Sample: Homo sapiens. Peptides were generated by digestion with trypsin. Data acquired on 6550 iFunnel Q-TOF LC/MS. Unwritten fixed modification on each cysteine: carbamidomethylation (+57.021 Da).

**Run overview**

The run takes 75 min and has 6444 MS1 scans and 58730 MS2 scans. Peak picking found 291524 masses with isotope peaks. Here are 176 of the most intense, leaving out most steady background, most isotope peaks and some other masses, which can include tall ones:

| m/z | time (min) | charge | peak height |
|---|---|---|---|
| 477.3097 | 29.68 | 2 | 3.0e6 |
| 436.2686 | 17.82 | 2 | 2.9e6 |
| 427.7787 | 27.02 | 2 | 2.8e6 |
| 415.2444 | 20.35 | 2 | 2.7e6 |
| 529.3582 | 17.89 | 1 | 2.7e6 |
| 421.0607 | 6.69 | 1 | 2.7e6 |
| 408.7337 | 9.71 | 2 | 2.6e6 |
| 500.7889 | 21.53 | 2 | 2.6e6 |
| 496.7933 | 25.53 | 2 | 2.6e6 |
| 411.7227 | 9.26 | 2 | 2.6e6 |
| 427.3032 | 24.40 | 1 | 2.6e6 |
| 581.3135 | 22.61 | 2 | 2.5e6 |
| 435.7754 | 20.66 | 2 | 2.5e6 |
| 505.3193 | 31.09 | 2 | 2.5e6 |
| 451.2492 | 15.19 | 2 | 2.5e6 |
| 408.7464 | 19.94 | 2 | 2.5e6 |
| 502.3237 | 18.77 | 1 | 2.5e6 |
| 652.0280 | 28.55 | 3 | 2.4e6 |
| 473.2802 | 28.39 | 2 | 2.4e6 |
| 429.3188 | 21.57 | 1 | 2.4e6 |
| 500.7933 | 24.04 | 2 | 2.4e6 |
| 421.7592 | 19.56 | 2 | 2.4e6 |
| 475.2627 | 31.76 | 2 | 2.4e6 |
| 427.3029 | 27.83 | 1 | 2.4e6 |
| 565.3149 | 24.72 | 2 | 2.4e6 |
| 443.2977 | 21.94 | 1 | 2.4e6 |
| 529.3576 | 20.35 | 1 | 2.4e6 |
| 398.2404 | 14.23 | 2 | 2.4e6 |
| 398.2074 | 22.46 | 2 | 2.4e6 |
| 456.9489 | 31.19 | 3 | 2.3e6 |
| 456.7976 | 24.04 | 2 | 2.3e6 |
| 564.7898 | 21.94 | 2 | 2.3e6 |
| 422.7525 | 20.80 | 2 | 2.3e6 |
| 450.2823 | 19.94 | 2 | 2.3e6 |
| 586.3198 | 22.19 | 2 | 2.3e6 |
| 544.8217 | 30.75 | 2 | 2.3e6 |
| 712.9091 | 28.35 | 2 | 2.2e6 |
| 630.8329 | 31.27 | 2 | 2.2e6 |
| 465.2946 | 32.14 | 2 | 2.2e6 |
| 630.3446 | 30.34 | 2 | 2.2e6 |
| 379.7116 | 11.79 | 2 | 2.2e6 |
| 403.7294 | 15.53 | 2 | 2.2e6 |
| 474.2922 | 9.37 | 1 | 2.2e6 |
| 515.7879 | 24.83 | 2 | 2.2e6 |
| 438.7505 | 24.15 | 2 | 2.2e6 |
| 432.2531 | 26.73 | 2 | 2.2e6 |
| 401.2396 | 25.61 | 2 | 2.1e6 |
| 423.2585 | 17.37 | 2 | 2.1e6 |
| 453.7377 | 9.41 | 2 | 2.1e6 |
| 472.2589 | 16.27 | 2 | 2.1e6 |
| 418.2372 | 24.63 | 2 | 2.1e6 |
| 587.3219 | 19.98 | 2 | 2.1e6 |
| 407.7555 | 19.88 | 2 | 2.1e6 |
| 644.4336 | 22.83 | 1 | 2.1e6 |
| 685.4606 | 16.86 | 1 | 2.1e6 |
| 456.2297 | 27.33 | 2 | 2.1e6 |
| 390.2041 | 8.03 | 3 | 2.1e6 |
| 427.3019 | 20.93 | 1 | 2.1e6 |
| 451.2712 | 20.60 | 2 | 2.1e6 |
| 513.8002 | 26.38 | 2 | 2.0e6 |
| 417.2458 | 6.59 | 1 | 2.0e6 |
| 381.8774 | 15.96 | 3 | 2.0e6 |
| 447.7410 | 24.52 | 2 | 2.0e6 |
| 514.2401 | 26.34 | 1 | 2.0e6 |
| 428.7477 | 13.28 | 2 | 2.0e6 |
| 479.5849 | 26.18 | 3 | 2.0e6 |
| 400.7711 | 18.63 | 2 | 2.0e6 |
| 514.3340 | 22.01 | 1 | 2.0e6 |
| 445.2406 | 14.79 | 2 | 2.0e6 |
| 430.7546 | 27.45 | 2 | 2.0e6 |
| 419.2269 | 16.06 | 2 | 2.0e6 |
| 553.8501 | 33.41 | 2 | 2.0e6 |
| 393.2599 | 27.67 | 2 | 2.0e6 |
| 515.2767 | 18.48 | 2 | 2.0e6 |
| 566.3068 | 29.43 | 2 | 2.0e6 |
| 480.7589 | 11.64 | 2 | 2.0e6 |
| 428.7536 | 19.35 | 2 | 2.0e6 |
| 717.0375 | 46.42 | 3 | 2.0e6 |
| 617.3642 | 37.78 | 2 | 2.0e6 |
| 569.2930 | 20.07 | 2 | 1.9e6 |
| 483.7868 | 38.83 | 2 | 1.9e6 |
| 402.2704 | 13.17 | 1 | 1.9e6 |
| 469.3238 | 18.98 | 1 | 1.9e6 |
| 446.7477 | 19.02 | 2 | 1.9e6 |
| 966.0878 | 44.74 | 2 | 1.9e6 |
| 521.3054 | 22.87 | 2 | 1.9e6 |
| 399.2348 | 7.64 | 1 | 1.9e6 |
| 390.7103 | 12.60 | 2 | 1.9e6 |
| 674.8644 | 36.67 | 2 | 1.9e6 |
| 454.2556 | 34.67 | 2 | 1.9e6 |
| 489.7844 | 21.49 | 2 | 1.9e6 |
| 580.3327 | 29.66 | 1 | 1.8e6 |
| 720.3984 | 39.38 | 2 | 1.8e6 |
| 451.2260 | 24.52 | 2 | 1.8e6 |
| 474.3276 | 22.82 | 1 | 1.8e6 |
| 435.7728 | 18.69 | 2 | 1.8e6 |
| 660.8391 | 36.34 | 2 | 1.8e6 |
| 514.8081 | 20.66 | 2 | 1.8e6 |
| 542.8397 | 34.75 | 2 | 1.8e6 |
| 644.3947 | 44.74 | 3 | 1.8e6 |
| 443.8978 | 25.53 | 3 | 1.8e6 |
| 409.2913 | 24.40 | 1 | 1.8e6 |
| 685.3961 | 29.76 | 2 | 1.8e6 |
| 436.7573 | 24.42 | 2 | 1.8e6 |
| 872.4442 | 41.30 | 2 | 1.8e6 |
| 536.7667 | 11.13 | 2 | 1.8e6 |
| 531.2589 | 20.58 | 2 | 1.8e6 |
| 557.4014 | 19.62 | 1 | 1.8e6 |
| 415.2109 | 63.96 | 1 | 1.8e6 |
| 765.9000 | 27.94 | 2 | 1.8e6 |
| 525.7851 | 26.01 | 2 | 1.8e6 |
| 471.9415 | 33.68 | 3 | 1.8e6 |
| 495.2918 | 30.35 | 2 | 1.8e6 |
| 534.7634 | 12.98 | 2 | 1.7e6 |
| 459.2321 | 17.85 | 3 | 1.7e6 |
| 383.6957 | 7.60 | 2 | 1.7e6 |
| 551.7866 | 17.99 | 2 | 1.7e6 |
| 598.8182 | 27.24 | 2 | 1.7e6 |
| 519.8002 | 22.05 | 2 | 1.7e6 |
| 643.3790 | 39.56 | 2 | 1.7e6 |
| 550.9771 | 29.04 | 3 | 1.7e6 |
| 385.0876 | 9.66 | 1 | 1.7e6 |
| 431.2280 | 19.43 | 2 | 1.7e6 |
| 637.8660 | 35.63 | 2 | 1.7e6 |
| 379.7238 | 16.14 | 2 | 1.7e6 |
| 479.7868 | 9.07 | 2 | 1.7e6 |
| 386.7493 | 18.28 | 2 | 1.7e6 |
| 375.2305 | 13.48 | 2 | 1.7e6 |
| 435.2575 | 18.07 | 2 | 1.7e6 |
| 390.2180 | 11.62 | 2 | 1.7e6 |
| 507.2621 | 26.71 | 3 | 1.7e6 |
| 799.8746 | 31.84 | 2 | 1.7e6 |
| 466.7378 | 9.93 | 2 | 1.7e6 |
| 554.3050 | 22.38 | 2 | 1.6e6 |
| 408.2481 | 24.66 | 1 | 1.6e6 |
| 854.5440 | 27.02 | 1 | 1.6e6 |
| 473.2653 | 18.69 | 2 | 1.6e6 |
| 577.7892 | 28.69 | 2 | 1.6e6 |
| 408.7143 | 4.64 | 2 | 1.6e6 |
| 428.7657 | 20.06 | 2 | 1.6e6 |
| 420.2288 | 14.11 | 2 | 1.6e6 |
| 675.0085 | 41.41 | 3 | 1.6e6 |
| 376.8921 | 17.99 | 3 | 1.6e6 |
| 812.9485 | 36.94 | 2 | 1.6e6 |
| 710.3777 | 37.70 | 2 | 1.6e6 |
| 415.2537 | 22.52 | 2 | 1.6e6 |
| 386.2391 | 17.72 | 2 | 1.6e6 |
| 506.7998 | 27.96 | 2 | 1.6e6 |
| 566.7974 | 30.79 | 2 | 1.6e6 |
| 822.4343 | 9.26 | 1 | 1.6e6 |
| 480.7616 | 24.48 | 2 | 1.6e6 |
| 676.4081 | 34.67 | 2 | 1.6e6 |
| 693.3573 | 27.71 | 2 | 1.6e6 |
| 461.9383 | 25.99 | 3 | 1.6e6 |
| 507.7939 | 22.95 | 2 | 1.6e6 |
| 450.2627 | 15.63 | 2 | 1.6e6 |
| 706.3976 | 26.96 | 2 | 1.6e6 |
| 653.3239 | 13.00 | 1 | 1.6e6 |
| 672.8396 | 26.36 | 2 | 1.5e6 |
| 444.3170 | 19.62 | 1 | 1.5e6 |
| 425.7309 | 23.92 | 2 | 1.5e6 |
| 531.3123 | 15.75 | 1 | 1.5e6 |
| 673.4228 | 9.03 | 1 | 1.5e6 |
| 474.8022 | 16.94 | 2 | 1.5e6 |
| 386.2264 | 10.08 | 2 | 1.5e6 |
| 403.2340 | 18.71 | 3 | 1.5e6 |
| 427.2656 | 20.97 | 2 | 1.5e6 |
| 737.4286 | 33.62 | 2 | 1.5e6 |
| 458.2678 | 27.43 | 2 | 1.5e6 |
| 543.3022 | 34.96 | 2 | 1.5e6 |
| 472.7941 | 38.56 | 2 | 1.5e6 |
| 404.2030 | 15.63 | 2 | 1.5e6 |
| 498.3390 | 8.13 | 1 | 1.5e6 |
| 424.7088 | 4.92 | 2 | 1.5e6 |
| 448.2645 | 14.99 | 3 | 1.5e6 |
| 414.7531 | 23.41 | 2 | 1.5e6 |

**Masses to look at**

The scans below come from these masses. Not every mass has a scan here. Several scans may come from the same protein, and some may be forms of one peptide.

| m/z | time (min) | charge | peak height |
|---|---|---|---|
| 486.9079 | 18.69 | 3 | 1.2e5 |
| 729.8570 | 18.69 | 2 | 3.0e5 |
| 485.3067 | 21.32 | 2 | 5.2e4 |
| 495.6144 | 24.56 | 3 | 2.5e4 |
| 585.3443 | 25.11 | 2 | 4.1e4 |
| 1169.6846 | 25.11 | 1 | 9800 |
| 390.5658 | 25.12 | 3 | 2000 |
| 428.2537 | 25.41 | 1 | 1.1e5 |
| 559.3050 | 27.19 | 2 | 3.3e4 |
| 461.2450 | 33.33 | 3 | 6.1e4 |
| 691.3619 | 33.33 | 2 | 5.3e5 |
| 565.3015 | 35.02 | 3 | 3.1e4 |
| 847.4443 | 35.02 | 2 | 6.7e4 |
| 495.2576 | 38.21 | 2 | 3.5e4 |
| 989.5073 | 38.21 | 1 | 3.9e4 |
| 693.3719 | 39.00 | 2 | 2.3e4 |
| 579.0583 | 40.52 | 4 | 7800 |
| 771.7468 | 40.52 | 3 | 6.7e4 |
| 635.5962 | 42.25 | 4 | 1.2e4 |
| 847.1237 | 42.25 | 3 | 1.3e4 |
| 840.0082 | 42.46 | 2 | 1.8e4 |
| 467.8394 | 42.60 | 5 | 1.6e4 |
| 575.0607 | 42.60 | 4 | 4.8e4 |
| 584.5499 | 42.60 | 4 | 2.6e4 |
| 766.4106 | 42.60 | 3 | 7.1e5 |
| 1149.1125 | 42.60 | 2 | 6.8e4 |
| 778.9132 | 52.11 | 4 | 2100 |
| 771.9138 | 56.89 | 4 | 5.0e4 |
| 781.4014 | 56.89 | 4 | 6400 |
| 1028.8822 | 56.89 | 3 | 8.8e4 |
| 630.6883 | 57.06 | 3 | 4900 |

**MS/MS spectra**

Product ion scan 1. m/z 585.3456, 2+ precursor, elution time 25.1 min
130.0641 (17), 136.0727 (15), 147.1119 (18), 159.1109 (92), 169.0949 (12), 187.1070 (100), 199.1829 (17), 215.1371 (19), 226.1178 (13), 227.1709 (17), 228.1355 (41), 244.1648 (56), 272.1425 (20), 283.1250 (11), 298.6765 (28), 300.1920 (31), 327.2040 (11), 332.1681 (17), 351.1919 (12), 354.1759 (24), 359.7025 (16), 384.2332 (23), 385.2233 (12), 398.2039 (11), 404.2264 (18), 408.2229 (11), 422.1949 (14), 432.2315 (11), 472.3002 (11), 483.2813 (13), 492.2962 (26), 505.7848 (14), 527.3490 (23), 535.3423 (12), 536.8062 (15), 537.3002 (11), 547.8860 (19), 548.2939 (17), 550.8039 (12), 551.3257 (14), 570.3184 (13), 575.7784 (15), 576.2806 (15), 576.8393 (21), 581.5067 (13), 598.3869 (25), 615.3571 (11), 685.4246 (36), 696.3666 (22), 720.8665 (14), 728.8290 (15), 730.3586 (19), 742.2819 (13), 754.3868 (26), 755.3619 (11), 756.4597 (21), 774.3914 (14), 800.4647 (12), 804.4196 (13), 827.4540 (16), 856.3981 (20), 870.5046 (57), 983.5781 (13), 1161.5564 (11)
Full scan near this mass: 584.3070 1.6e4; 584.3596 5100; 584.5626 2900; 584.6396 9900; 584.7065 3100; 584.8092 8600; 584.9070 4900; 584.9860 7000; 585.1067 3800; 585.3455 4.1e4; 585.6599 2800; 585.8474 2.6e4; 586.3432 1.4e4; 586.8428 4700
Possible peptides:
1. SVINASAAIVPK, 99%
Fragment ions:
147.1119,y1
159.1109,a2
169.0949,b2-H2O
187.1070,b2
228.1355,int IN
244.1648,y2
300.1920,b3
327.2040,int VIN
492.2962,y10++
527.3490,y5
576.8393,parent-NH3++
598.3869,y6
685.4246,y7
696.3666,b8-H2O
756.4597,y8
827.4540,b9
870.5046,y9
983.5781,y10

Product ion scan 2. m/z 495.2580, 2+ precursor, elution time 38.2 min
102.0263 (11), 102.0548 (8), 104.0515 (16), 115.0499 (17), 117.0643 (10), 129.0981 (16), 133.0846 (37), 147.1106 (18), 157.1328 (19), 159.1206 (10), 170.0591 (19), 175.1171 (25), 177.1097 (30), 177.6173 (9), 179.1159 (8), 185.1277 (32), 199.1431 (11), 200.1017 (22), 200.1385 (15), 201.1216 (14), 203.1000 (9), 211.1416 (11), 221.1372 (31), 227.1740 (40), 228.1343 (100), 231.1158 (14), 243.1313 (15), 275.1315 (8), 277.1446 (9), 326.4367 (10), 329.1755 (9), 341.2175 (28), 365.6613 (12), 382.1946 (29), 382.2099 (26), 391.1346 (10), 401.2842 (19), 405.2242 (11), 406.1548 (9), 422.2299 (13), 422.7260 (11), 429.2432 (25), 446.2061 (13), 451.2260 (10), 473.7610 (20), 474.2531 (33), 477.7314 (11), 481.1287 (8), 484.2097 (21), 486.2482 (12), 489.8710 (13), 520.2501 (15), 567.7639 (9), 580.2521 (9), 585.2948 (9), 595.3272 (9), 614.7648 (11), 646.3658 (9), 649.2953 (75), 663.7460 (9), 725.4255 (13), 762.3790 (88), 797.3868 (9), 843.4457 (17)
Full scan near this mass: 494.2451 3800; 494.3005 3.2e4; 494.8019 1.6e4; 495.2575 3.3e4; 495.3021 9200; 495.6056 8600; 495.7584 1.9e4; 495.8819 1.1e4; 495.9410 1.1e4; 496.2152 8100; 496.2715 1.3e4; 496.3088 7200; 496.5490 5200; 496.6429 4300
Possible peptides:
1. (+43.01)-AILEDMVR, 85%
Fragment ions:
102.0548,immonium E
104.0515,immonium M
115.0499,b1
175.1171,y1
200.1385,a2
228.1343,b2
341.2175,b3
405.2242,y3
486.2482,parent-H2O++
520.2501,y4
585.2948,b5
649.2953,y5
762.3790,y6
797.3868,b7-H2O

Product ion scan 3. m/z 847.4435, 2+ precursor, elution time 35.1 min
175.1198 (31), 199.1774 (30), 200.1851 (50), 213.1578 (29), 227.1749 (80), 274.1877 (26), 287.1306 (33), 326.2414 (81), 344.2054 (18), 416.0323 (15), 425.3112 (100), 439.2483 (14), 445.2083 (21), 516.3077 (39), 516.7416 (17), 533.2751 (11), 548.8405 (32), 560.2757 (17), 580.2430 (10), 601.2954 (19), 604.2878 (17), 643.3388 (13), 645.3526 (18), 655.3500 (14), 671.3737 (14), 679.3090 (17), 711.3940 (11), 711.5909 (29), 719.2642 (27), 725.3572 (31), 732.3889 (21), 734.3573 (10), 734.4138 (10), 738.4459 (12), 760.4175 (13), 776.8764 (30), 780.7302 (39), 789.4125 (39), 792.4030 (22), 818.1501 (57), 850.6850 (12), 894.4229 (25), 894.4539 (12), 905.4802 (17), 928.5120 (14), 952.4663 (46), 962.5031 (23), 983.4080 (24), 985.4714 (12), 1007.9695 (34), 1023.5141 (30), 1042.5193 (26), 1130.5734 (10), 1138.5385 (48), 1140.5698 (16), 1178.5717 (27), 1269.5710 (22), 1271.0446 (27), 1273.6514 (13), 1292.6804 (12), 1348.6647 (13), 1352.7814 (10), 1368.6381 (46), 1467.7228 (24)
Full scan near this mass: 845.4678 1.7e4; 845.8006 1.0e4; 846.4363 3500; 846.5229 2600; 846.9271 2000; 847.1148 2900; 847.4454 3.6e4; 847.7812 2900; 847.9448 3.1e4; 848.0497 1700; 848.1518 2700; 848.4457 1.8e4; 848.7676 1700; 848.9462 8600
Possible peptides:
1. IIVVMDAYGSELVER, 99%
Fragment ions:
175.1198,y1
199.1774,a2
213.1578,int IV
227.1749,b2
287.1306,y2-NH3
326.2414,b3
425.3112,b4
445.2083,int VVMD
516.3077,y4
645.3526,y5
671.3737,b6
725.3572,y13-H2O++
732.3889,y6
734.3573,y13++
789.4125,y7
905.4802,b8
952.4663,y8
962.5031,b9
1023.5141,y9
1138.5385,y10
1178.5717,b11
1269.5710,y11
1273.6514,b12-H2O
1368.6381,y12
1467.7228,y13

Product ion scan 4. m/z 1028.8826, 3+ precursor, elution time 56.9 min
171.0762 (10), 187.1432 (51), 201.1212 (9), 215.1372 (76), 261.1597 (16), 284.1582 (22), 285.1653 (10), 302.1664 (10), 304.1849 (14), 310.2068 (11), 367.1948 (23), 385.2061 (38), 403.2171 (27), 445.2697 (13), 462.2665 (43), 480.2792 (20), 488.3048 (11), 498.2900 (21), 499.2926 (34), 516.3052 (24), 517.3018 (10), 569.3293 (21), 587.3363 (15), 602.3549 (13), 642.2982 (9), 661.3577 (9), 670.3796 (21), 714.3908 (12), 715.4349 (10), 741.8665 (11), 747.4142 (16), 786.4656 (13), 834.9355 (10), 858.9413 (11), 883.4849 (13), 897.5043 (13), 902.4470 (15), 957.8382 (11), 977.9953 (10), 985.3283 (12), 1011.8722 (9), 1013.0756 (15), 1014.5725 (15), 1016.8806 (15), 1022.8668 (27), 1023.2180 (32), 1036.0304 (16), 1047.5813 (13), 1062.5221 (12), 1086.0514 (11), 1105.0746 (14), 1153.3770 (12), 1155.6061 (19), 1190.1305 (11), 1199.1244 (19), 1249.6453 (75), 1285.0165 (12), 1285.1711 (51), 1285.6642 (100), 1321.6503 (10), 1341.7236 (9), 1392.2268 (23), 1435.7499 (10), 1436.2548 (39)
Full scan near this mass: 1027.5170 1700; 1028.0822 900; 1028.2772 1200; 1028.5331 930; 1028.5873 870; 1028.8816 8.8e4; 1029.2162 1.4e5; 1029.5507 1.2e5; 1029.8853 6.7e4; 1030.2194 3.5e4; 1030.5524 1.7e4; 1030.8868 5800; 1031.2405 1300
Possible peptides:
1. TLSTIATSTDAASVVHSTDLVVEAIVENLK, 99%
Fragment ions:
187.1432,a2
201.1212,int LS
215.1372,b2
284.1582,b3-H2O
302.1664,b3
385.2061,b4-H2O
403.2171,b4
488.3048,a5
498.2900,b5-H2O
516.3052,b5
569.3293,b6-H2O
587.3363,b6
602.3549,y5
670.3796,b7-H2O
715.4349,y6
786.4656,y7
883.4849,y16++
897.5043,y8-H2O
1014.5725,y9
1022.8668,parent-H2O+++
1023.2180,parent-NH3+++
1036.0304,b21++
1047.5813,y20++
1062.5221,b11
1105.0746,y21++
1155.6061,y22++
1190.1305,y23-H2O++
1199.1244,y23++
1249.6453,y24++
1285.1711,y25++
1285.6642,y25++ M+1
1341.7236,y26++
1392.2268,y27++
1435.7499,y28++

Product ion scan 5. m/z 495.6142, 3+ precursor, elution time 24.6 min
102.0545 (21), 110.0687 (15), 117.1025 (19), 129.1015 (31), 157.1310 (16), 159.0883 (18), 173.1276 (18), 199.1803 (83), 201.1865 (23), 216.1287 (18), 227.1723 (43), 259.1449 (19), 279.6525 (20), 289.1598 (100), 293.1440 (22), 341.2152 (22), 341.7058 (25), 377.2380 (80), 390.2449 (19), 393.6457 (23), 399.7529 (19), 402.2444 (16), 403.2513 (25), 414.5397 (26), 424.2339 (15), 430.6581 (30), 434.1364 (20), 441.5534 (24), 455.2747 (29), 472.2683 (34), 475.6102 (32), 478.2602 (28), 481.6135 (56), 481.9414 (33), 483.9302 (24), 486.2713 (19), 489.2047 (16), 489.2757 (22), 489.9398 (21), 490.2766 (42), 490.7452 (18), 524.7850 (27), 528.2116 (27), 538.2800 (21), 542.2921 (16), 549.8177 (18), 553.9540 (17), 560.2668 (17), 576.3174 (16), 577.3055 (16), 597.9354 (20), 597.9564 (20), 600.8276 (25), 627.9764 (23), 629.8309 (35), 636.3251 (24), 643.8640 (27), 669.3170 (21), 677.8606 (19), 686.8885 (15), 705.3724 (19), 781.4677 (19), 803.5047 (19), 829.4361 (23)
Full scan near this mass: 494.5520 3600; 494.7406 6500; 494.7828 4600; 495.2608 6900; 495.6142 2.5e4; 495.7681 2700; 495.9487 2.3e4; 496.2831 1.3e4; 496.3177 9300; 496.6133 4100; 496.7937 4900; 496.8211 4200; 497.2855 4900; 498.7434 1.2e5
Possible peptides:
1. LIFHK(+43.01)VQSSLGGR, 80%
Fragment ions:
110.0687,immonium H
199.1803,a2
227.1723,b2
279.6525,y6-H2O++
289.1598,y3
341.7058,b5++
402.2444,y4
455.2747,b7++
489.2757,y5
489.9398,parent-NH3+++
490.2766,b8-NH3++
542.2921,b9++
576.3174,y6
629.8309,y11++
677.8606,y12-NH3++
781.4677,b6

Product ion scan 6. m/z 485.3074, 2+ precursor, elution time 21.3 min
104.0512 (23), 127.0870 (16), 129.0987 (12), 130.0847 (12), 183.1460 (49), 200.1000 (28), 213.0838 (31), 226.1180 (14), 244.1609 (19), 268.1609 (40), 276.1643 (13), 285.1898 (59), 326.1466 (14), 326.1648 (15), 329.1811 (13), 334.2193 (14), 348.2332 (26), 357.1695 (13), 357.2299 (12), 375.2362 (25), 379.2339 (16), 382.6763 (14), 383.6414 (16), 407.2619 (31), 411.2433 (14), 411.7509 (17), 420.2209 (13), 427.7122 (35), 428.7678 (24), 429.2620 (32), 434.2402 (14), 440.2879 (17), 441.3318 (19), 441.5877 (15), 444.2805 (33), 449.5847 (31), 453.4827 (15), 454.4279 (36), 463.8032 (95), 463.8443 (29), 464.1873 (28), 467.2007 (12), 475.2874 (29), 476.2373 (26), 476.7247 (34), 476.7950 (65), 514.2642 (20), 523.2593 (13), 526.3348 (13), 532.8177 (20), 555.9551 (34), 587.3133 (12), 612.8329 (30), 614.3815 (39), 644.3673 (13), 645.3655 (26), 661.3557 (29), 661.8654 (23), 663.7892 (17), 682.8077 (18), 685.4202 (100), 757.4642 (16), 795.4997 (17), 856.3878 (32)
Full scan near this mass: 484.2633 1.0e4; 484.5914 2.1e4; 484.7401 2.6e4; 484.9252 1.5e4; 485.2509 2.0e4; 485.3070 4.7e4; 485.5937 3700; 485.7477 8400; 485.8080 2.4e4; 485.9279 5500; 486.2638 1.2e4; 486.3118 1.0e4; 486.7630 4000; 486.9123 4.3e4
Possible peptides: none found

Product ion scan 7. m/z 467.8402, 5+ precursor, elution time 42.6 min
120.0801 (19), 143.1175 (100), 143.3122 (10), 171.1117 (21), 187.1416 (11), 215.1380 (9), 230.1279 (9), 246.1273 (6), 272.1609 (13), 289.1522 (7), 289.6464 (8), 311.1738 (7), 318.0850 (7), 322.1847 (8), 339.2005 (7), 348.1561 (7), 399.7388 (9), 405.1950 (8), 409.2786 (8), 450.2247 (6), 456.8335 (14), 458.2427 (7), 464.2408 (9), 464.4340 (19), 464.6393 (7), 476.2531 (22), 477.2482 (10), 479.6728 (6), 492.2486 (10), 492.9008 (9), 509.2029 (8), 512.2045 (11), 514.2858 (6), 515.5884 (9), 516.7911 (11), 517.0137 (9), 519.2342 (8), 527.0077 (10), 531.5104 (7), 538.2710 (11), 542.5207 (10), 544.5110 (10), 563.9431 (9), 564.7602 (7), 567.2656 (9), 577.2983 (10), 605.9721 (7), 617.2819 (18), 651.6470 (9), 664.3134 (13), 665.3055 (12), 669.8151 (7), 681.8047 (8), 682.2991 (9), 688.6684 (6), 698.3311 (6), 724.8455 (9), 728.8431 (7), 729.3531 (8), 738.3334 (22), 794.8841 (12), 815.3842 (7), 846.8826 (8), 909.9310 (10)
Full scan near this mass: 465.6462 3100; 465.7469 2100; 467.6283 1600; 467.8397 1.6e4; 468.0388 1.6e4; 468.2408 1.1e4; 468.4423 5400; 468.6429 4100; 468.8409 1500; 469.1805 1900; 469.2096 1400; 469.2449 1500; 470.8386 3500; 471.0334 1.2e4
Possible peptides:
1. GITLHPELFSIDNGLLTPTMK, carrying a potassium ion in place of a proton (+37.956 Da) at an undetermined site, 40%
Fragment ions:
120.0801,immonium F
143.1175,a2
171.1117,b2
272.1609,b3
289.1522,y5++
458.2427,y4-H2O
464.2408,parent-H2O^5
464.4340,parent-NH3^5
464.6393,parent-NH3^5 M+1
476.2531,y4
577.2983,y5
664.3134,y12++
688.6684,y18+++
728.8431,y13-H2O++
729.3531,b13-H2O++
738.3334,b13++

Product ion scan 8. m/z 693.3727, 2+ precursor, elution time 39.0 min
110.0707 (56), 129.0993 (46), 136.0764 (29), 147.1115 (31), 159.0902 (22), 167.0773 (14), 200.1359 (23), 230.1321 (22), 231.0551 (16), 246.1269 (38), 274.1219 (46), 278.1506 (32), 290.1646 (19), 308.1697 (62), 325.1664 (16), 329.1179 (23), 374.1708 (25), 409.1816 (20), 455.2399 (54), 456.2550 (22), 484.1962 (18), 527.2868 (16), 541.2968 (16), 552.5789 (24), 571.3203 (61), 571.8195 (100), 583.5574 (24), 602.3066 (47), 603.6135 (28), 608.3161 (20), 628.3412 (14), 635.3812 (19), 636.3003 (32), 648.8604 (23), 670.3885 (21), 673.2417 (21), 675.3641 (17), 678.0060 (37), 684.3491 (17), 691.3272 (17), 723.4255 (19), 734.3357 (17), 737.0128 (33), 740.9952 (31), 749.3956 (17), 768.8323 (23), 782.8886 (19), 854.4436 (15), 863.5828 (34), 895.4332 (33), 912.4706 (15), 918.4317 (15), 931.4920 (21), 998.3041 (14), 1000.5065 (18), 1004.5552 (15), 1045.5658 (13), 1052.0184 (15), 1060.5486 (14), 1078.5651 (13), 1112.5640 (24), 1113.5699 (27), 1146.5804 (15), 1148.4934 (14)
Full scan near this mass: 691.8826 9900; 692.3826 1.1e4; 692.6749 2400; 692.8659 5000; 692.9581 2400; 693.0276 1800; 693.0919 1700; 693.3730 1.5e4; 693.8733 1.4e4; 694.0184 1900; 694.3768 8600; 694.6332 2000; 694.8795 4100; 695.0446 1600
Possible peptides:
1. GLHFFNPVPVMK, 99%
Fragment ions:
110.0707,immonium H
147.1115,y1
278.1506,y2
308.1697,b3
409.1816,int FFN
455.2399,b4
602.3066,b5
608.3161,y10++
670.3885,y6
895.4332,b8-NH3
912.4706,b8
931.4920,y8
1078.5651,y9

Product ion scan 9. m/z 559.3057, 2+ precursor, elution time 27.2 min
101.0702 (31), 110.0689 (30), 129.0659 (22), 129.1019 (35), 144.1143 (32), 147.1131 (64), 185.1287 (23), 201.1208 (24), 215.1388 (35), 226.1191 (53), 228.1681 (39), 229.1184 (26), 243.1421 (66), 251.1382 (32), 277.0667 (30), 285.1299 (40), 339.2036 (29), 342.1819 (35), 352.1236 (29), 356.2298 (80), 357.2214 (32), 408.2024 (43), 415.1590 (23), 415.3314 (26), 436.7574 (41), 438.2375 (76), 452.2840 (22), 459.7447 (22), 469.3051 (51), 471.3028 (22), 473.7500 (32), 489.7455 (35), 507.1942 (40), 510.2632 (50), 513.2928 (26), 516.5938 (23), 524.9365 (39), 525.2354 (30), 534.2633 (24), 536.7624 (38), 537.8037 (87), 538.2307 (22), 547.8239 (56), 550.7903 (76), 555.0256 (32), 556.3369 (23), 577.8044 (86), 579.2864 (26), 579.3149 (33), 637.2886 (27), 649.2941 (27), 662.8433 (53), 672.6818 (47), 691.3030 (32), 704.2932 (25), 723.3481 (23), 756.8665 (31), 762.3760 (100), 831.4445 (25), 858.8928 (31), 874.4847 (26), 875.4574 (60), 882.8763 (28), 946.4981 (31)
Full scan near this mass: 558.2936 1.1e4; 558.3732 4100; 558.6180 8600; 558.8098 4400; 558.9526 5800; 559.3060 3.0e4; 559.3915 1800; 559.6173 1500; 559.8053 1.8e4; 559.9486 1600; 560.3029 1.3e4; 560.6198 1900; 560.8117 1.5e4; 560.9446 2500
Compared with scan 2, this peptide measures about 128.10 Da heavier. Shared peaks include that scan's y5 and y6. Shifted by that mass: that scan's b1 to 243.1421 (b2 here), b2 to 356.2298 (b3 here), b3 to 469.3051 (b4 here).
Possible peptides:
1. K(+43.01)AILEDMVR, 85%
Fragment ions:
144.1143,a1
226.1191,b2-NH3
243.1421,b2
339.2036,b3-NH3
356.2298,b3
438.2375,y7++
452.2840,b4-NH3
469.3051,b4
473.7500,y8++
550.7903,parent-NH3++
649.2941,y5
762.3760,y6
875.4574,y7
946.4981,y8

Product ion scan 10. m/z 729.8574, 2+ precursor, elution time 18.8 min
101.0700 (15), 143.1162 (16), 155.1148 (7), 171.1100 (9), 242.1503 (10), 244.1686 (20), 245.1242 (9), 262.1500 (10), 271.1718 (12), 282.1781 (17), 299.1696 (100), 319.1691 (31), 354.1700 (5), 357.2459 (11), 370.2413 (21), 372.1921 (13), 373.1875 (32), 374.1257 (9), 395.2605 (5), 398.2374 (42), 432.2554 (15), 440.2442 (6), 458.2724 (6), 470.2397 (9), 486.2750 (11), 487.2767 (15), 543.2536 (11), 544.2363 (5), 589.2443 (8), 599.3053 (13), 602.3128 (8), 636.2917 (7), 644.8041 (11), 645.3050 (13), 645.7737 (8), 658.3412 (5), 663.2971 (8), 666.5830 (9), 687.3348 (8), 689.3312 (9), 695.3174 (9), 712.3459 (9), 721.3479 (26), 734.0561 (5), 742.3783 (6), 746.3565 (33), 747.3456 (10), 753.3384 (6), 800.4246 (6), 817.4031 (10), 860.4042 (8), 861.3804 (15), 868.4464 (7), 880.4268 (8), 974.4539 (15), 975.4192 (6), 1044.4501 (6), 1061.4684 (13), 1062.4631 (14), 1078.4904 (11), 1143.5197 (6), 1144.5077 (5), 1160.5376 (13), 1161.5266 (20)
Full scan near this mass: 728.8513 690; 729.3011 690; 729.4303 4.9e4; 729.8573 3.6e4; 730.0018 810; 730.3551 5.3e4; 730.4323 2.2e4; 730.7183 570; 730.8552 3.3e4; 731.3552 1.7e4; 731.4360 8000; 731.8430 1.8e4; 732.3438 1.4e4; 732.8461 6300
Possible peptides:
1. GIQVSNNGPCLGSR, 99%
Fragment ions:
101.0700,immonium Q
143.1162,a2
171.1100,b2
242.1503,int IQ
245.1242,y2-NH3
262.1500,y2
271.1718,a3
299.1696,b3
319.1691,y3
370.2413,a4
398.2374,b4
432.2554,y4
599.3053,b6
636.2917,y12-NH3++
644.8041,y12++
645.3050,y12++ M+1
689.3312,y6
721.3479,parent-NH3++
746.3565,y7
753.3384,b8-NH3
860.4042,y8
974.4539,y9
1044.4501,y10-NH3
1061.4684,y10
1062.4631,y10 M+1
1143.5197,y11-NH3
1160.5376,y11

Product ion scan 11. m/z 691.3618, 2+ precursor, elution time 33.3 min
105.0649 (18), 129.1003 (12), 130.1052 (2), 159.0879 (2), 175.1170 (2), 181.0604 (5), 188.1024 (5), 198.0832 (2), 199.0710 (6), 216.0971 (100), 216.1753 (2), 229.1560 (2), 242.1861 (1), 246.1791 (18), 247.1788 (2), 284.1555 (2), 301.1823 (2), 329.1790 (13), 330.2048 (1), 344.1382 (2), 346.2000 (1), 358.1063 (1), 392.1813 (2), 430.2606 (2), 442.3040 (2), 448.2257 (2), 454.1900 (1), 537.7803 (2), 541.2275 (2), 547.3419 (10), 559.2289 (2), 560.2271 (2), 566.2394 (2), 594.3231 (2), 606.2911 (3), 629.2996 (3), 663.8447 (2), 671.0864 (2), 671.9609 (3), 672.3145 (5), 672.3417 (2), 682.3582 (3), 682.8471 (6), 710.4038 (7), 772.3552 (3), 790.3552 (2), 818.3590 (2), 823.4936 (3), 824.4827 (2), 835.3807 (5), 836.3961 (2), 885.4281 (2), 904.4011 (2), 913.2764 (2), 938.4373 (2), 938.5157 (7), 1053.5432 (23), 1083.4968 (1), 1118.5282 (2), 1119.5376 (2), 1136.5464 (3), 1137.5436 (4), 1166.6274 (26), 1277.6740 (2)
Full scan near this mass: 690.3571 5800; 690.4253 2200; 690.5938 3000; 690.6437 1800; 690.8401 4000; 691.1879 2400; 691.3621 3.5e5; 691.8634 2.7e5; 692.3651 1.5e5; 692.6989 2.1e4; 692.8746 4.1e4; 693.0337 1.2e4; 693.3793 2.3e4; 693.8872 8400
Possible peptides:
1. SQIDDLYSTIKV, 99%
Fragment ions:
188.1024,a2
199.0710,b2-NH3
216.0971,b2
229.1560,y2-NH3
242.1861,int IK
246.1791,y2
301.1823,a3
329.1790,b3
392.1813,int DLY
442.3040,y4-H2O
541.2275,b5-H2O
547.3419,y5
559.2289,b5
672.3145,b6
682.3582,parent-H2O++
682.8471,parent-NH3++
710.4038,y6
818.3590,b7-NH3
823.4936,y7
835.3807,b7
904.4011,b8-H2O
938.5157,y8
1053.5432,y9
1118.5282,b10-H2O
1119.5376,b10-H2O M+1
1136.5464,b10
1137.5436,b10 M+1
1166.6274,y10
1277.6740,y11-NH3

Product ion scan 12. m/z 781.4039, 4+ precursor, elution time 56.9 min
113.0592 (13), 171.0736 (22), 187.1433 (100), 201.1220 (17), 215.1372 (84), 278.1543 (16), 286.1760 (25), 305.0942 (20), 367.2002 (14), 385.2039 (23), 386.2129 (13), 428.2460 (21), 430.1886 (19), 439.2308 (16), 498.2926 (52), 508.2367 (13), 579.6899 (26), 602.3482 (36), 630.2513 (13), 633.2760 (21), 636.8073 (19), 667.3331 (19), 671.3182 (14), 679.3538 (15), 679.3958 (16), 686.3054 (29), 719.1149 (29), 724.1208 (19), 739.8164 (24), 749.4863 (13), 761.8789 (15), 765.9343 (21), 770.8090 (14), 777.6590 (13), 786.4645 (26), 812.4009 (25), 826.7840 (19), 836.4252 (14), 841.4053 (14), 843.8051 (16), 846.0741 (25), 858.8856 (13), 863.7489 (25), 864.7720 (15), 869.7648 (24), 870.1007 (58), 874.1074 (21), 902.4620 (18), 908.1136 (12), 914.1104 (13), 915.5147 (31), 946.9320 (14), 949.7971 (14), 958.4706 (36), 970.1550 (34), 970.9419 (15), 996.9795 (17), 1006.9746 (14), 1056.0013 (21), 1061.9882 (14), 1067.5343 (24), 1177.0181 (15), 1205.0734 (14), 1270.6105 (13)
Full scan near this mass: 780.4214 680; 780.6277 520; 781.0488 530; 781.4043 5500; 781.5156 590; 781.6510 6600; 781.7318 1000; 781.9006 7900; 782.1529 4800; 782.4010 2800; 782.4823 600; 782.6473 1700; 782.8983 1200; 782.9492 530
Possible peptides:
1. TLSTIATSTDAASVVHSTDLVVEAIVENLK and a potassium ion in place of a proton (+37.956 Da), position not fixed by the fragments, 40%
Fragment ions:
187.1433,a2
215.1372,b2
286.1760,int TIA
385.2039,b4-H2O
498.2926,b5-H2O
602.3482,y5
786.4645,y7
812.4009,y23+++
846.0741,y24+++
869.7648,y25+++
870.1007,y25+++ M+1
902.4620,y16++
915.5147,y8
970.1550,y28+++

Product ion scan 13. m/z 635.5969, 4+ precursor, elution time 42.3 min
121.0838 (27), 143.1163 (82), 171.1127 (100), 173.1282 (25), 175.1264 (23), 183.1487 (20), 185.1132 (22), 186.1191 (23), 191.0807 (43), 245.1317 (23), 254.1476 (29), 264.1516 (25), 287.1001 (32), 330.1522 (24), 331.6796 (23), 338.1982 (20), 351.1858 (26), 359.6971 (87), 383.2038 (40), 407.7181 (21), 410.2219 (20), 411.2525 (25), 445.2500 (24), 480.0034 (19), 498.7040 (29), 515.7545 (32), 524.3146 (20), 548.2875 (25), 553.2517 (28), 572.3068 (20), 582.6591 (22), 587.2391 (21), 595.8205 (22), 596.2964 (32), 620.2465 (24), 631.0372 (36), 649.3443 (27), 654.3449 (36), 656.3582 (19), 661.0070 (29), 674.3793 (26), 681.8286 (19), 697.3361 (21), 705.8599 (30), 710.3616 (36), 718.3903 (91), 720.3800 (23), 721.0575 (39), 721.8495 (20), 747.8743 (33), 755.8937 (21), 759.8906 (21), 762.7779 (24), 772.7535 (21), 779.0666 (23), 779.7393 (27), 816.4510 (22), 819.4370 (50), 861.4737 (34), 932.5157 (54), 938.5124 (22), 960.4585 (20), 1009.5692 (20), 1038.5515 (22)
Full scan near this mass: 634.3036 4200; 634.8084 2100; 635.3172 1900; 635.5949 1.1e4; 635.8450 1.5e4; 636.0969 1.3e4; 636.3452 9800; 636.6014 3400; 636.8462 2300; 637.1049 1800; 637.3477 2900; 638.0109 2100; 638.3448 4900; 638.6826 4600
Possible peptides:
1. GITLHPELFSIDNGLLTPTMKAK(+43.01), 25%
2. GITLHPELFSIDNGLLTPTMK(+43.01)AK, 15%
Fragment ions for the leading candidate:
143.1163,a2
171.1127,b2
254.1476,b3-H2O
351.1858,y6-NH3++
359.6971,y6++
410.2219,y7++
548.2875,b10++
595.8205,b11-H2O++
710.3616,b13-H2O++
718.3903,y6
747.8743,b14++
819.4370,y7
861.4737,b8
932.5157,y8

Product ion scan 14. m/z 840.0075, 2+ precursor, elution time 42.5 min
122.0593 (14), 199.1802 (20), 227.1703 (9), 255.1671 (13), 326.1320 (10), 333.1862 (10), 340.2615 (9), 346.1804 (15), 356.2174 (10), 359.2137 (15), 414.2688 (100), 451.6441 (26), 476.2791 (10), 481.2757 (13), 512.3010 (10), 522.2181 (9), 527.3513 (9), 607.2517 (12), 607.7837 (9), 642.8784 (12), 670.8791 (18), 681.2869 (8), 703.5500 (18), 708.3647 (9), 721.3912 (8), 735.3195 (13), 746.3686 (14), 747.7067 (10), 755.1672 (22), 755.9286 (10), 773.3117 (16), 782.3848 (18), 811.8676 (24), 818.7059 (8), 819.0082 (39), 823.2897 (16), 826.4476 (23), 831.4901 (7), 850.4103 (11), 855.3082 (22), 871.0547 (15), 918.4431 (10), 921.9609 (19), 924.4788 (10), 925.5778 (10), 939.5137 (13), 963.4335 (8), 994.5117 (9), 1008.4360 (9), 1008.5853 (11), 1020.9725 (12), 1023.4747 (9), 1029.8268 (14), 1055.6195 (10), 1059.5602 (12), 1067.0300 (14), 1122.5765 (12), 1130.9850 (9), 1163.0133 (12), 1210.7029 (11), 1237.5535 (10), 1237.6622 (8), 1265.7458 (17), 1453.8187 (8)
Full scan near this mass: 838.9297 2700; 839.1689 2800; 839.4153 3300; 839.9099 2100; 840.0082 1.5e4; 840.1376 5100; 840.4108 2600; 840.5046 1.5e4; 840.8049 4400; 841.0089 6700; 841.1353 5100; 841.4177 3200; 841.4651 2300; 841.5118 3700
Possible peptides:
1. LLLEGVENK(+43.01)LIPGLK, 40%
Fragment ions:
199.1802,a2
227.1703,b2
340.2615,b3
414.2688,y4
527.3513,y5
831.4901,parent-NH3++
925.5778,y8
1210.7029,y11
1265.7458,b11

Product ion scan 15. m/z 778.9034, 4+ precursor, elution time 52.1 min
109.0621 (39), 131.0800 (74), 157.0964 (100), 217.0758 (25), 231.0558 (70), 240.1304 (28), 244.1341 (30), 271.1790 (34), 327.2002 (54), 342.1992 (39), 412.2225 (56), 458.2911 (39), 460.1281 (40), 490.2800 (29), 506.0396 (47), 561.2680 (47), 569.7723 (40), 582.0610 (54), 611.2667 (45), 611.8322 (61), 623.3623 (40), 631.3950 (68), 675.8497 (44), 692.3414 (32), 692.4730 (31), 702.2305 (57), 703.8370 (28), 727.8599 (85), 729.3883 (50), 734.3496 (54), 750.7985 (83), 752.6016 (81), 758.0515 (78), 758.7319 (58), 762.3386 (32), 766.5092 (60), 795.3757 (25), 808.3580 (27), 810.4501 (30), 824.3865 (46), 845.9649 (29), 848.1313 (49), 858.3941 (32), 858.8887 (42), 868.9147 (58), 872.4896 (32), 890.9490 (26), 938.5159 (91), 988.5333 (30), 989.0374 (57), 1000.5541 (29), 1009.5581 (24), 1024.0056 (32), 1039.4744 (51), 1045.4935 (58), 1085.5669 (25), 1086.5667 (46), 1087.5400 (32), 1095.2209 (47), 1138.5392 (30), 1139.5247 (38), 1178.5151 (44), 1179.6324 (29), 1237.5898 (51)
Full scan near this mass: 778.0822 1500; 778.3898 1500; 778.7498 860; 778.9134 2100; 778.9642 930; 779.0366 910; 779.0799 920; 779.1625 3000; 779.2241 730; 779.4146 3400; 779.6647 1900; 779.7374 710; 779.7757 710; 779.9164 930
Possible peptides:
1. DDLTTHAVDAVVNAANEDLLHGGGLALALVK, 60%
Fragment ions:
569.7723,b11++
631.3950,y13++
795.3757,b16-H2O++
810.4501,y16++
845.9649,y17++
868.9147,b17++
872.4896,y18-H2O++
938.5159,y19++
1039.4744,b10
1138.5392,b11
1237.5898,b12

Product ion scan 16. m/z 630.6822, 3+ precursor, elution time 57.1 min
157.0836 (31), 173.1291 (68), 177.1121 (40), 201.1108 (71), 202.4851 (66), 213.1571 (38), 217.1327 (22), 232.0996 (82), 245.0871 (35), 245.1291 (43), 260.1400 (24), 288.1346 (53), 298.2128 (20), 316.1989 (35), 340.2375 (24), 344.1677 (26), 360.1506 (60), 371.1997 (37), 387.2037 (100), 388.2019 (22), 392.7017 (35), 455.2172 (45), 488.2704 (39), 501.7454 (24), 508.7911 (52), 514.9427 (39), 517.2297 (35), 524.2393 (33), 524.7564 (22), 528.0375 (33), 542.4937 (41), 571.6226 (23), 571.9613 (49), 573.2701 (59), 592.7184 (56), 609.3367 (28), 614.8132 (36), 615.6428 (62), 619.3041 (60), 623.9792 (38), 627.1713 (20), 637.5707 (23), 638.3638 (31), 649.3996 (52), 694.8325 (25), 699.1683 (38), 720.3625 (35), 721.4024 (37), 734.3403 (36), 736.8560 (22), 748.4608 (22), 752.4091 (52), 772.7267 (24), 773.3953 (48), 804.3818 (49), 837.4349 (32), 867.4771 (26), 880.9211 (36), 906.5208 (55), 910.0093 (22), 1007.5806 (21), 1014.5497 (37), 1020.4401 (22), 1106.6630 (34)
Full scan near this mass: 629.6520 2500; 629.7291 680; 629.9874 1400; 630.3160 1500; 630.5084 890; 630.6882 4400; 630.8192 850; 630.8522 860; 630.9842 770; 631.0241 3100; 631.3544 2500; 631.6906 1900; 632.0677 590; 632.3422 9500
Possible peptides:
1. (+43.01)-LMVTGAAPVSATVLTFLR, 40%
Fragment ions:
260.1400,a2
288.1346,b2
316.1989,y5-H2O++
387.2037,b3
649.3996,y5
748.4608,y6
867.4771,y17++
1007.5806,y9
1106.6630,y10

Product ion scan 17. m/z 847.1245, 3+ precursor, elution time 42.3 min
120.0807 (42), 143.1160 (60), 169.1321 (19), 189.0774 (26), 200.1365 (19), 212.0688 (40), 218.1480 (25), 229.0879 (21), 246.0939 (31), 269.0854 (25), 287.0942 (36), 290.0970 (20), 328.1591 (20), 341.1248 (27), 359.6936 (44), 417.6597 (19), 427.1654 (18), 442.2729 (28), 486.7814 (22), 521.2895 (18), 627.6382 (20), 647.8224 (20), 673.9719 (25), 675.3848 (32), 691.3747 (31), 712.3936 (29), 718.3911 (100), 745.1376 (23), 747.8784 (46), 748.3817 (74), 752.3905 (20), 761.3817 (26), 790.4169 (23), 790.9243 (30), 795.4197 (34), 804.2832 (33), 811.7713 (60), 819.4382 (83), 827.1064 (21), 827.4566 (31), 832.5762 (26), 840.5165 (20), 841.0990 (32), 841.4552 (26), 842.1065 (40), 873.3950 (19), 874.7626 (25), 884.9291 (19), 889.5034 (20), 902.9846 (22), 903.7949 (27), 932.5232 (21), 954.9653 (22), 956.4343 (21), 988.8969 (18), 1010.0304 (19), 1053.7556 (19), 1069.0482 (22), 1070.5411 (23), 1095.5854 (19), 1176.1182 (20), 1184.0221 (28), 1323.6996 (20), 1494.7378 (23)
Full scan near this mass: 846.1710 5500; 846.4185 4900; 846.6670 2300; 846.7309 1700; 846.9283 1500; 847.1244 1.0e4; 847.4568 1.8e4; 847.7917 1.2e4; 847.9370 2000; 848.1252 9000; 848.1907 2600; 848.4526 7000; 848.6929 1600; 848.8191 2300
Possible peptides:
1. GITLHPELFSIDNGLLTPTMKAK(+43.01), 25%
2. GITLHPELFSIDNGLLTPTMK(+43.01)AK, 15%
Fragment ions for the leading candidate:
120.0807,immonium F
143.1160,a2
359.6936,y6++
718.3911,y6
747.8784,b14++
748.3817,b14++ M+1
790.4169,y21+++
795.4197,b15-H2O++
819.4382,y7
841.4552,parent-NH3+++
902.9846,b17-NH3++
932.5232,y8
1069.0482,y19-H2O++
1095.5854,b10
1176.1182,y21-H2O++
1323.6996,b12
1494.7378,b14

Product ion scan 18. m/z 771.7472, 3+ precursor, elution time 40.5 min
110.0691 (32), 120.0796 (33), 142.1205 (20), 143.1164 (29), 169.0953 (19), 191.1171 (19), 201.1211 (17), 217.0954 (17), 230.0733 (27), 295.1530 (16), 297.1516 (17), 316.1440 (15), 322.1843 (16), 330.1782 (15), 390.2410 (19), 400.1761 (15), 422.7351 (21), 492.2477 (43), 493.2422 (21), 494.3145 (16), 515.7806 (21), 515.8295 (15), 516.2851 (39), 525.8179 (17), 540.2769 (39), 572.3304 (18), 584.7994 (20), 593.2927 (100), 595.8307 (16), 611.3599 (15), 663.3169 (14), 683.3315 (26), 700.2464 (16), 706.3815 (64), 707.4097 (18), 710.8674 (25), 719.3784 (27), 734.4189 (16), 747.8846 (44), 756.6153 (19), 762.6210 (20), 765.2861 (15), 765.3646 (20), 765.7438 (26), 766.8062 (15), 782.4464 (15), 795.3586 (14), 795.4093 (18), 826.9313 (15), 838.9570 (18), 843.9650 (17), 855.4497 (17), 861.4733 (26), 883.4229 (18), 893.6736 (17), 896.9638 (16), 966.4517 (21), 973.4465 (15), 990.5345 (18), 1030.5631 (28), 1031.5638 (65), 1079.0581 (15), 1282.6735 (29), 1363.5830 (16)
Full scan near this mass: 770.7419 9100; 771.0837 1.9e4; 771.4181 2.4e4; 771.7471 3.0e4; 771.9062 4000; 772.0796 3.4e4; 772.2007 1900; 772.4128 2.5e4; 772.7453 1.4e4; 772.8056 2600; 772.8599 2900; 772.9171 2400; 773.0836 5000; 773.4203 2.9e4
Possible peptides:
1. GITLHPELFSIDNGLLTPTM(+15.99)K, 90%
Fragment ions:
110.0691,immonium H
120.0796,immonium F
143.1164,a2
297.1516,y5++
492.2477,y4
593.2927,y5
595.8307,b11-H2O++
706.3815,y6
710.8674,b13-NH3++
719.3784,b13++
747.8846,b14++
765.7438,parent-H2O+++
795.4093,b15-H2O++
861.4733,b8
990.5345,y9

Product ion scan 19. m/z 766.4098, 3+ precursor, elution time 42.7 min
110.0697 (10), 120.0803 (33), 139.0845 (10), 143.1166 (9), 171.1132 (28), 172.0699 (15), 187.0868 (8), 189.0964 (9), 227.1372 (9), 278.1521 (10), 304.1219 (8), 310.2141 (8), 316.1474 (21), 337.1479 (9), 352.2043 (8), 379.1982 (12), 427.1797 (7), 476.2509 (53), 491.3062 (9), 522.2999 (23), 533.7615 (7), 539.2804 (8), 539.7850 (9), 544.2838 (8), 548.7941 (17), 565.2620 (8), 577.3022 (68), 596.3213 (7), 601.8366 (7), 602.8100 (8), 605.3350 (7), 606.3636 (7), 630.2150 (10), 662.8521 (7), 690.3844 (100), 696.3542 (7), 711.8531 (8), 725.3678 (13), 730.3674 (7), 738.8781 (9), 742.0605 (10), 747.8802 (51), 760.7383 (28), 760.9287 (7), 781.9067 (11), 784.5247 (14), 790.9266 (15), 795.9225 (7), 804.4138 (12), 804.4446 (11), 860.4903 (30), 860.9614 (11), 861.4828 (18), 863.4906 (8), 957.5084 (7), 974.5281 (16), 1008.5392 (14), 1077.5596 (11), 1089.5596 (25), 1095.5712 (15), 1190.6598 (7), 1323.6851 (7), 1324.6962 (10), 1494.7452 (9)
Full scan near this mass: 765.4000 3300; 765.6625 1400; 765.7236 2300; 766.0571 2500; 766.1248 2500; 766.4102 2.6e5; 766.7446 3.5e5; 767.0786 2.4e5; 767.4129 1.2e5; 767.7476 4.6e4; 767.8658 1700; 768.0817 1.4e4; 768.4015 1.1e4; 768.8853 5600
Compared with scan 18, the neutral mass is about 16.01 Da lighter. Shared peaks include that scan's b8 and b14++. Shifted by that mass: that scan's y6 to 690.3844, y9 to 974.5281.
Possible peptides:
1. GITLHPELFSIDNGLLTPTMK, 99%
Fragment ions:
110.0697,immonium H
120.0803,immonium F
143.1166,a2
171.1132,b2
172.0699,int NG
278.1521,y2
316.1474,int SID
379.1982,y3
476.2509,y4
522.2999,b5
539.2804,b10-H2O++
539.7850,b10-H2O++ M+1
577.3022,y5
601.8366,y11++
690.3844,y6
738.8781,b14-H2O++
747.8802,b14++
760.7383,parent-NH3+++
795.9225,b15-NH3++
804.4138,b15++
860.4903,y8
860.9614,b16++
861.4828,b8
957.5084,y9-NH3
974.5281,y9
1008.5392,b9
1077.5596,b10-H2O
1089.5596,y10
1095.5712,b10
1190.6598,b11-H2O
1323.6851,b12
1324.6962,b12 M+1
1494.7452,b14

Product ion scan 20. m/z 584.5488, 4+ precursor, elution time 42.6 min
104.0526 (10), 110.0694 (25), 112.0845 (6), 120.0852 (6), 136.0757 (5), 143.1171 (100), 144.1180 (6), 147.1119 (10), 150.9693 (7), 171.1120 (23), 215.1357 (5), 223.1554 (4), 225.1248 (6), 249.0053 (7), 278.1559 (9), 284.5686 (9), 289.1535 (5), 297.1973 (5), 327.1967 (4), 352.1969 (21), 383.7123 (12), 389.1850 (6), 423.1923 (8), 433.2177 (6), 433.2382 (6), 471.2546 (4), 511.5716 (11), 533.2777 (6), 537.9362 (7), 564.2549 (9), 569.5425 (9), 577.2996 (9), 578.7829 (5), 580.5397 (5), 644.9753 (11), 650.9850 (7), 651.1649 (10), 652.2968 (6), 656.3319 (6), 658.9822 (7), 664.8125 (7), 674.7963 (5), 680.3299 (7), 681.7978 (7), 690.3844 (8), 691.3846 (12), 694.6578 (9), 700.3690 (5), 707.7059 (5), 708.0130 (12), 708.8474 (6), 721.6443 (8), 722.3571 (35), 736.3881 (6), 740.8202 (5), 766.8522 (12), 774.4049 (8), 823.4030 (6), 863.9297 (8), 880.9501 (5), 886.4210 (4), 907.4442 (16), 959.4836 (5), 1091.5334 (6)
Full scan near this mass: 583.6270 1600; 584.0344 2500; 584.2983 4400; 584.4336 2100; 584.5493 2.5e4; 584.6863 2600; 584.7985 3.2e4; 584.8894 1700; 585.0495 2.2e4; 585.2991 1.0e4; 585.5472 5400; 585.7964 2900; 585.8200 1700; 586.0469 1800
Possible peptides:
1. GITLHPELFSIDNGLLTPTMK with a potassium ion in place of a proton (+37.956 Da) (unlocalised), 40%
Fragment ions:
104.0526,immonium M
110.0694,immonium H
143.1171,a2
147.1119,y1
171.1120,b2
278.1559,y2
289.1535,y5++
352.1969,int TLH
564.2549,y10++
577.2996,y5
650.9850,y17+++
690.3844,y6
722.3571,y19+++
766.8522,b14++
823.4030,b15++
907.4442,y16++

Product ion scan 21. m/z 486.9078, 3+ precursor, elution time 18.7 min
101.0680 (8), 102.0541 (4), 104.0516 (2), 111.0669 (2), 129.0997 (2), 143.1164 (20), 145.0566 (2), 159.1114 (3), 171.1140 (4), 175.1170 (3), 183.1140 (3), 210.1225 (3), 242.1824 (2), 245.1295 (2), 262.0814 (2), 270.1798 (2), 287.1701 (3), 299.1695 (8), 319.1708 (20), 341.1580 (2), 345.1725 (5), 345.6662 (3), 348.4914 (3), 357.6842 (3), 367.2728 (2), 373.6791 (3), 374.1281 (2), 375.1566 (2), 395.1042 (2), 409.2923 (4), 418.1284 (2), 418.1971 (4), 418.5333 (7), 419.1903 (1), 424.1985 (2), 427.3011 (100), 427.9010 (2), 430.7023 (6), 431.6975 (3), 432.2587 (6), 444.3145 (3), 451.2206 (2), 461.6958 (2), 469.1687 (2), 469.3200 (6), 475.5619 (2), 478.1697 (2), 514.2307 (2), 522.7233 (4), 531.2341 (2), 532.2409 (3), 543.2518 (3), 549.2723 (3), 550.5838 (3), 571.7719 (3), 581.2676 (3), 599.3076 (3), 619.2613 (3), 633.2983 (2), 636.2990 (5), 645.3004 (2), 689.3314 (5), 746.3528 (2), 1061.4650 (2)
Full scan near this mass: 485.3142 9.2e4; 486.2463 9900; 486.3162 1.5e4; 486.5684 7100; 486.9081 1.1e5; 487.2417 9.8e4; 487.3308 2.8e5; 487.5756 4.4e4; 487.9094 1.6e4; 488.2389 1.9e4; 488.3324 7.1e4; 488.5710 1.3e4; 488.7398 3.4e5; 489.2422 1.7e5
The same neutral mass as scan 10, in a different charge state and at about the same time. Recurring here: that scan's b2, b3, b6, y3, y4, y6, y7 and y10.
Possible peptides:
1. GIQVSNNGPCLGSR, 99%
Fragment ions:
143.1164,a2
171.1140,b2
175.1170,y1
299.1695,b3
319.1708,y3
345.1725,y6++
373.6791,y7++
430.7023,y8++
432.2587,y4
522.7233,y10-NH3++
531.2341,y10++
571.7719,y11-H2O++
599.3076,b6
636.2990,y12-NH3++
689.3314,y6
746.3528,y7
1061.4650,y10

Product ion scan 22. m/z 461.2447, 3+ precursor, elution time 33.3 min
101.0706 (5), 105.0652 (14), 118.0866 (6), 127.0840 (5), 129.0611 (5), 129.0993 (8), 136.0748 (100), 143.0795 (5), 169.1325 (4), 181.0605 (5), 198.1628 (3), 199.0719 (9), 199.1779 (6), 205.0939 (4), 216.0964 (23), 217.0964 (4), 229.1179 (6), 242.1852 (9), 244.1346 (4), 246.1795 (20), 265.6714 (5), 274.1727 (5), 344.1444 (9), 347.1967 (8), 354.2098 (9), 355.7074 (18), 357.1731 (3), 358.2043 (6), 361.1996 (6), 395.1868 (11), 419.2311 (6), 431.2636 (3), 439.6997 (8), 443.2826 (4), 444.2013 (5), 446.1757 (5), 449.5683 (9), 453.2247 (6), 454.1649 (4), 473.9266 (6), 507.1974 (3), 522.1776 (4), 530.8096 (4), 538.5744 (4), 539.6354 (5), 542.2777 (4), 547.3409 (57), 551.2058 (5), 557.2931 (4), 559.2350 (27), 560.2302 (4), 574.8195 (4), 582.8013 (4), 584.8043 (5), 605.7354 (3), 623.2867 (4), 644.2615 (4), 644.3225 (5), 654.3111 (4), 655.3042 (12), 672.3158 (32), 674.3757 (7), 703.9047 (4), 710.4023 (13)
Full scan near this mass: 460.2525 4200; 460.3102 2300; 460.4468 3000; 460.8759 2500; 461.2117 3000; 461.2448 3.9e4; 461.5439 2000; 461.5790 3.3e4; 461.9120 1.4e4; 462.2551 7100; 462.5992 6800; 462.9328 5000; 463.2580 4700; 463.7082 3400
The same neutral mass as scan 11, at another charge and at about the same time. Shared peaks include scan 11's b2, b5, b6, y2, y5 and y6.
Possible peptides:
1. SQIDDLYSTIKV, 99%
Fragment ions:
101.0706,immonium Q
118.0866,y1
136.0748,immonium Y
199.0719,b2-NH3
216.0964,b2
229.1179,int ID
242.1852,int IK
246.1795,y2
274.1727,y5++
344.1444,int IDD
347.1967,y6-NH3++
355.7074,y6++
357.1731,int QID
443.2826,y4-NH3
444.2013,b4
547.3409,y5
559.2350,b5
574.8195,y10-H2O++
644.3225,a6
654.3111,b6-H2O
672.3158,b6
710.4023,y6

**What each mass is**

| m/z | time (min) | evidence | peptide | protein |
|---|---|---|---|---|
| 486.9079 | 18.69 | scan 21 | GIQVSNNGPCLGSR | ACSL1 |
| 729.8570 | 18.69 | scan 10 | GIQVSNNGPCLGSR | ACSL1 |
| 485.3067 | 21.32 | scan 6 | unknown | - |
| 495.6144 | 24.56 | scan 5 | LIFHK(+43.01)VQSSLGGR (uncertain) | ACSL1, if the peptide is right |
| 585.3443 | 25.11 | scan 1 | SVINASAAIVPK | CYP4F3 |
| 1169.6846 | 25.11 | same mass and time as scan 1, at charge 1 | SVINASAAIVPK | CYP4F3 |
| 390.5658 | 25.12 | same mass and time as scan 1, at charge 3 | SVINASAAIVPK | CYP4F3 |
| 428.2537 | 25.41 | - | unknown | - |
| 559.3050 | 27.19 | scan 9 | K(+43.01)AILEDMVR | ACSL1 (or a close relative) |
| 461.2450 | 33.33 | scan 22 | SQIDDLYSTIKV | ACSL1 |
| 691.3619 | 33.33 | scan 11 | SQIDDLYSTIKV | ACSL1 |
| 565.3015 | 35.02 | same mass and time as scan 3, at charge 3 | IIVVMDAYGSELVER | ACSL1 |
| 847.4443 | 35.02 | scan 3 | IIVVMDAYGSELVER | ACSL1 |
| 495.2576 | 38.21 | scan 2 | (+43.01)-AILEDMVR | ACSL1 (or a close relative) |
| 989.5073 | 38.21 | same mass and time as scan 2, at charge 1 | (+43.01)-AILEDMVR | ACSL1 (or a close relative) |
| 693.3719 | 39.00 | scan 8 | GLHFFNPVPVMK | HADH |
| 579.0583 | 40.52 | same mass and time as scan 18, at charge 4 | GITLHPELFSIDNGLLTPTM(+15.99)K | ACSL1 |
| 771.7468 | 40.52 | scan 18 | GITLHPELFSIDNGLLTPTM(+15.99)K | ACSL1 |
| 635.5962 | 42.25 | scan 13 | GITLHPELFSIDNGLLTPTMKAK(+43.01) (only a guess) | ACSL1, if the peptide is right |
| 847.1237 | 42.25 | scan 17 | GITLHPELFSIDNGLLTPTMKAK(+43.01) (only a guess) | ACSL1, if the peptide is right |
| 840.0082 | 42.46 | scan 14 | LLLEGVENK(+43.01)LIPGLK (only a guess) | ACSL1, if the peptide is right |
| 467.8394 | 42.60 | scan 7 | GITLHPELFSIDNGLLTPTMK + a potassium ion in place of a proton (+37.956 Da) (site open) (only a guess) | ACSL1, if the peptide is right |
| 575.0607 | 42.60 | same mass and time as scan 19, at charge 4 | GITLHPELFSIDNGLLTPTMK | ACSL1 |
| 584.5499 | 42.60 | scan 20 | GITLHPELFSIDNGLLTPTMK + a potassium ion in place of a proton (+37.956 Da) (site open) (only a guess) | ACSL1, if the peptide is right |
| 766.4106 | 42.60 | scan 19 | GITLHPELFSIDNGLLTPTMK | ACSL1 |
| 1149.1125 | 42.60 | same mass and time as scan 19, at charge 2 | GITLHPELFSIDNGLLTPTMK | ACSL1 |
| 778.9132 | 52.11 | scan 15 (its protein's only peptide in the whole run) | DDLTTHAVDAVVNAANEDLLHGGGLALALVK (uncertain) | PARP9, if the peptide is right (rests on one peptide) |
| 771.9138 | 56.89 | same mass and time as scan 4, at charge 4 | TLSTIATSTDAASVVHSTDLVVEAIVENLK | HADH |
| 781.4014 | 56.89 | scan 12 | TLSTIATSTDAASVVHSTDLVVEAIVENLK with a potassium ion in place of a proton (+37.956 Da); the site is not settled (only a guess) | HADH, if the peptide is right |
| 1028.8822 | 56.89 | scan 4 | TLSTIATSTDAASVVHSTDLVVEAIVENLK | HADH |
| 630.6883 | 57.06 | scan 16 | (+43.01)-LMVTGAAPVSATVLTFLR (only a guess) | ACSL1, if the peptide is right |

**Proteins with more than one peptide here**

- Scans 2, 3, 9, 10, 11, 18, 19, 21 and 22: 6 peptides of Long-chain-fatty-acid--CoA ligase 1 (ACSL1, P33121). These scans cover residues 99-112, 223-237, 632-640, 655-675 and 687-698 of its 698 residues. 2 of the peptides could also come from a close relative. Scans 5, 7, 13, 14, 16, 17 and 20 may belong here too.
- Scans 4 and 8: 2 peptides of Hydroxyacyl-coenzyme A dehydrogenase, mitochondrial (HADH, Q16836). These scans cover residues 96-125 and 168-179 of its 314 residues. Scan 12 may belong here too.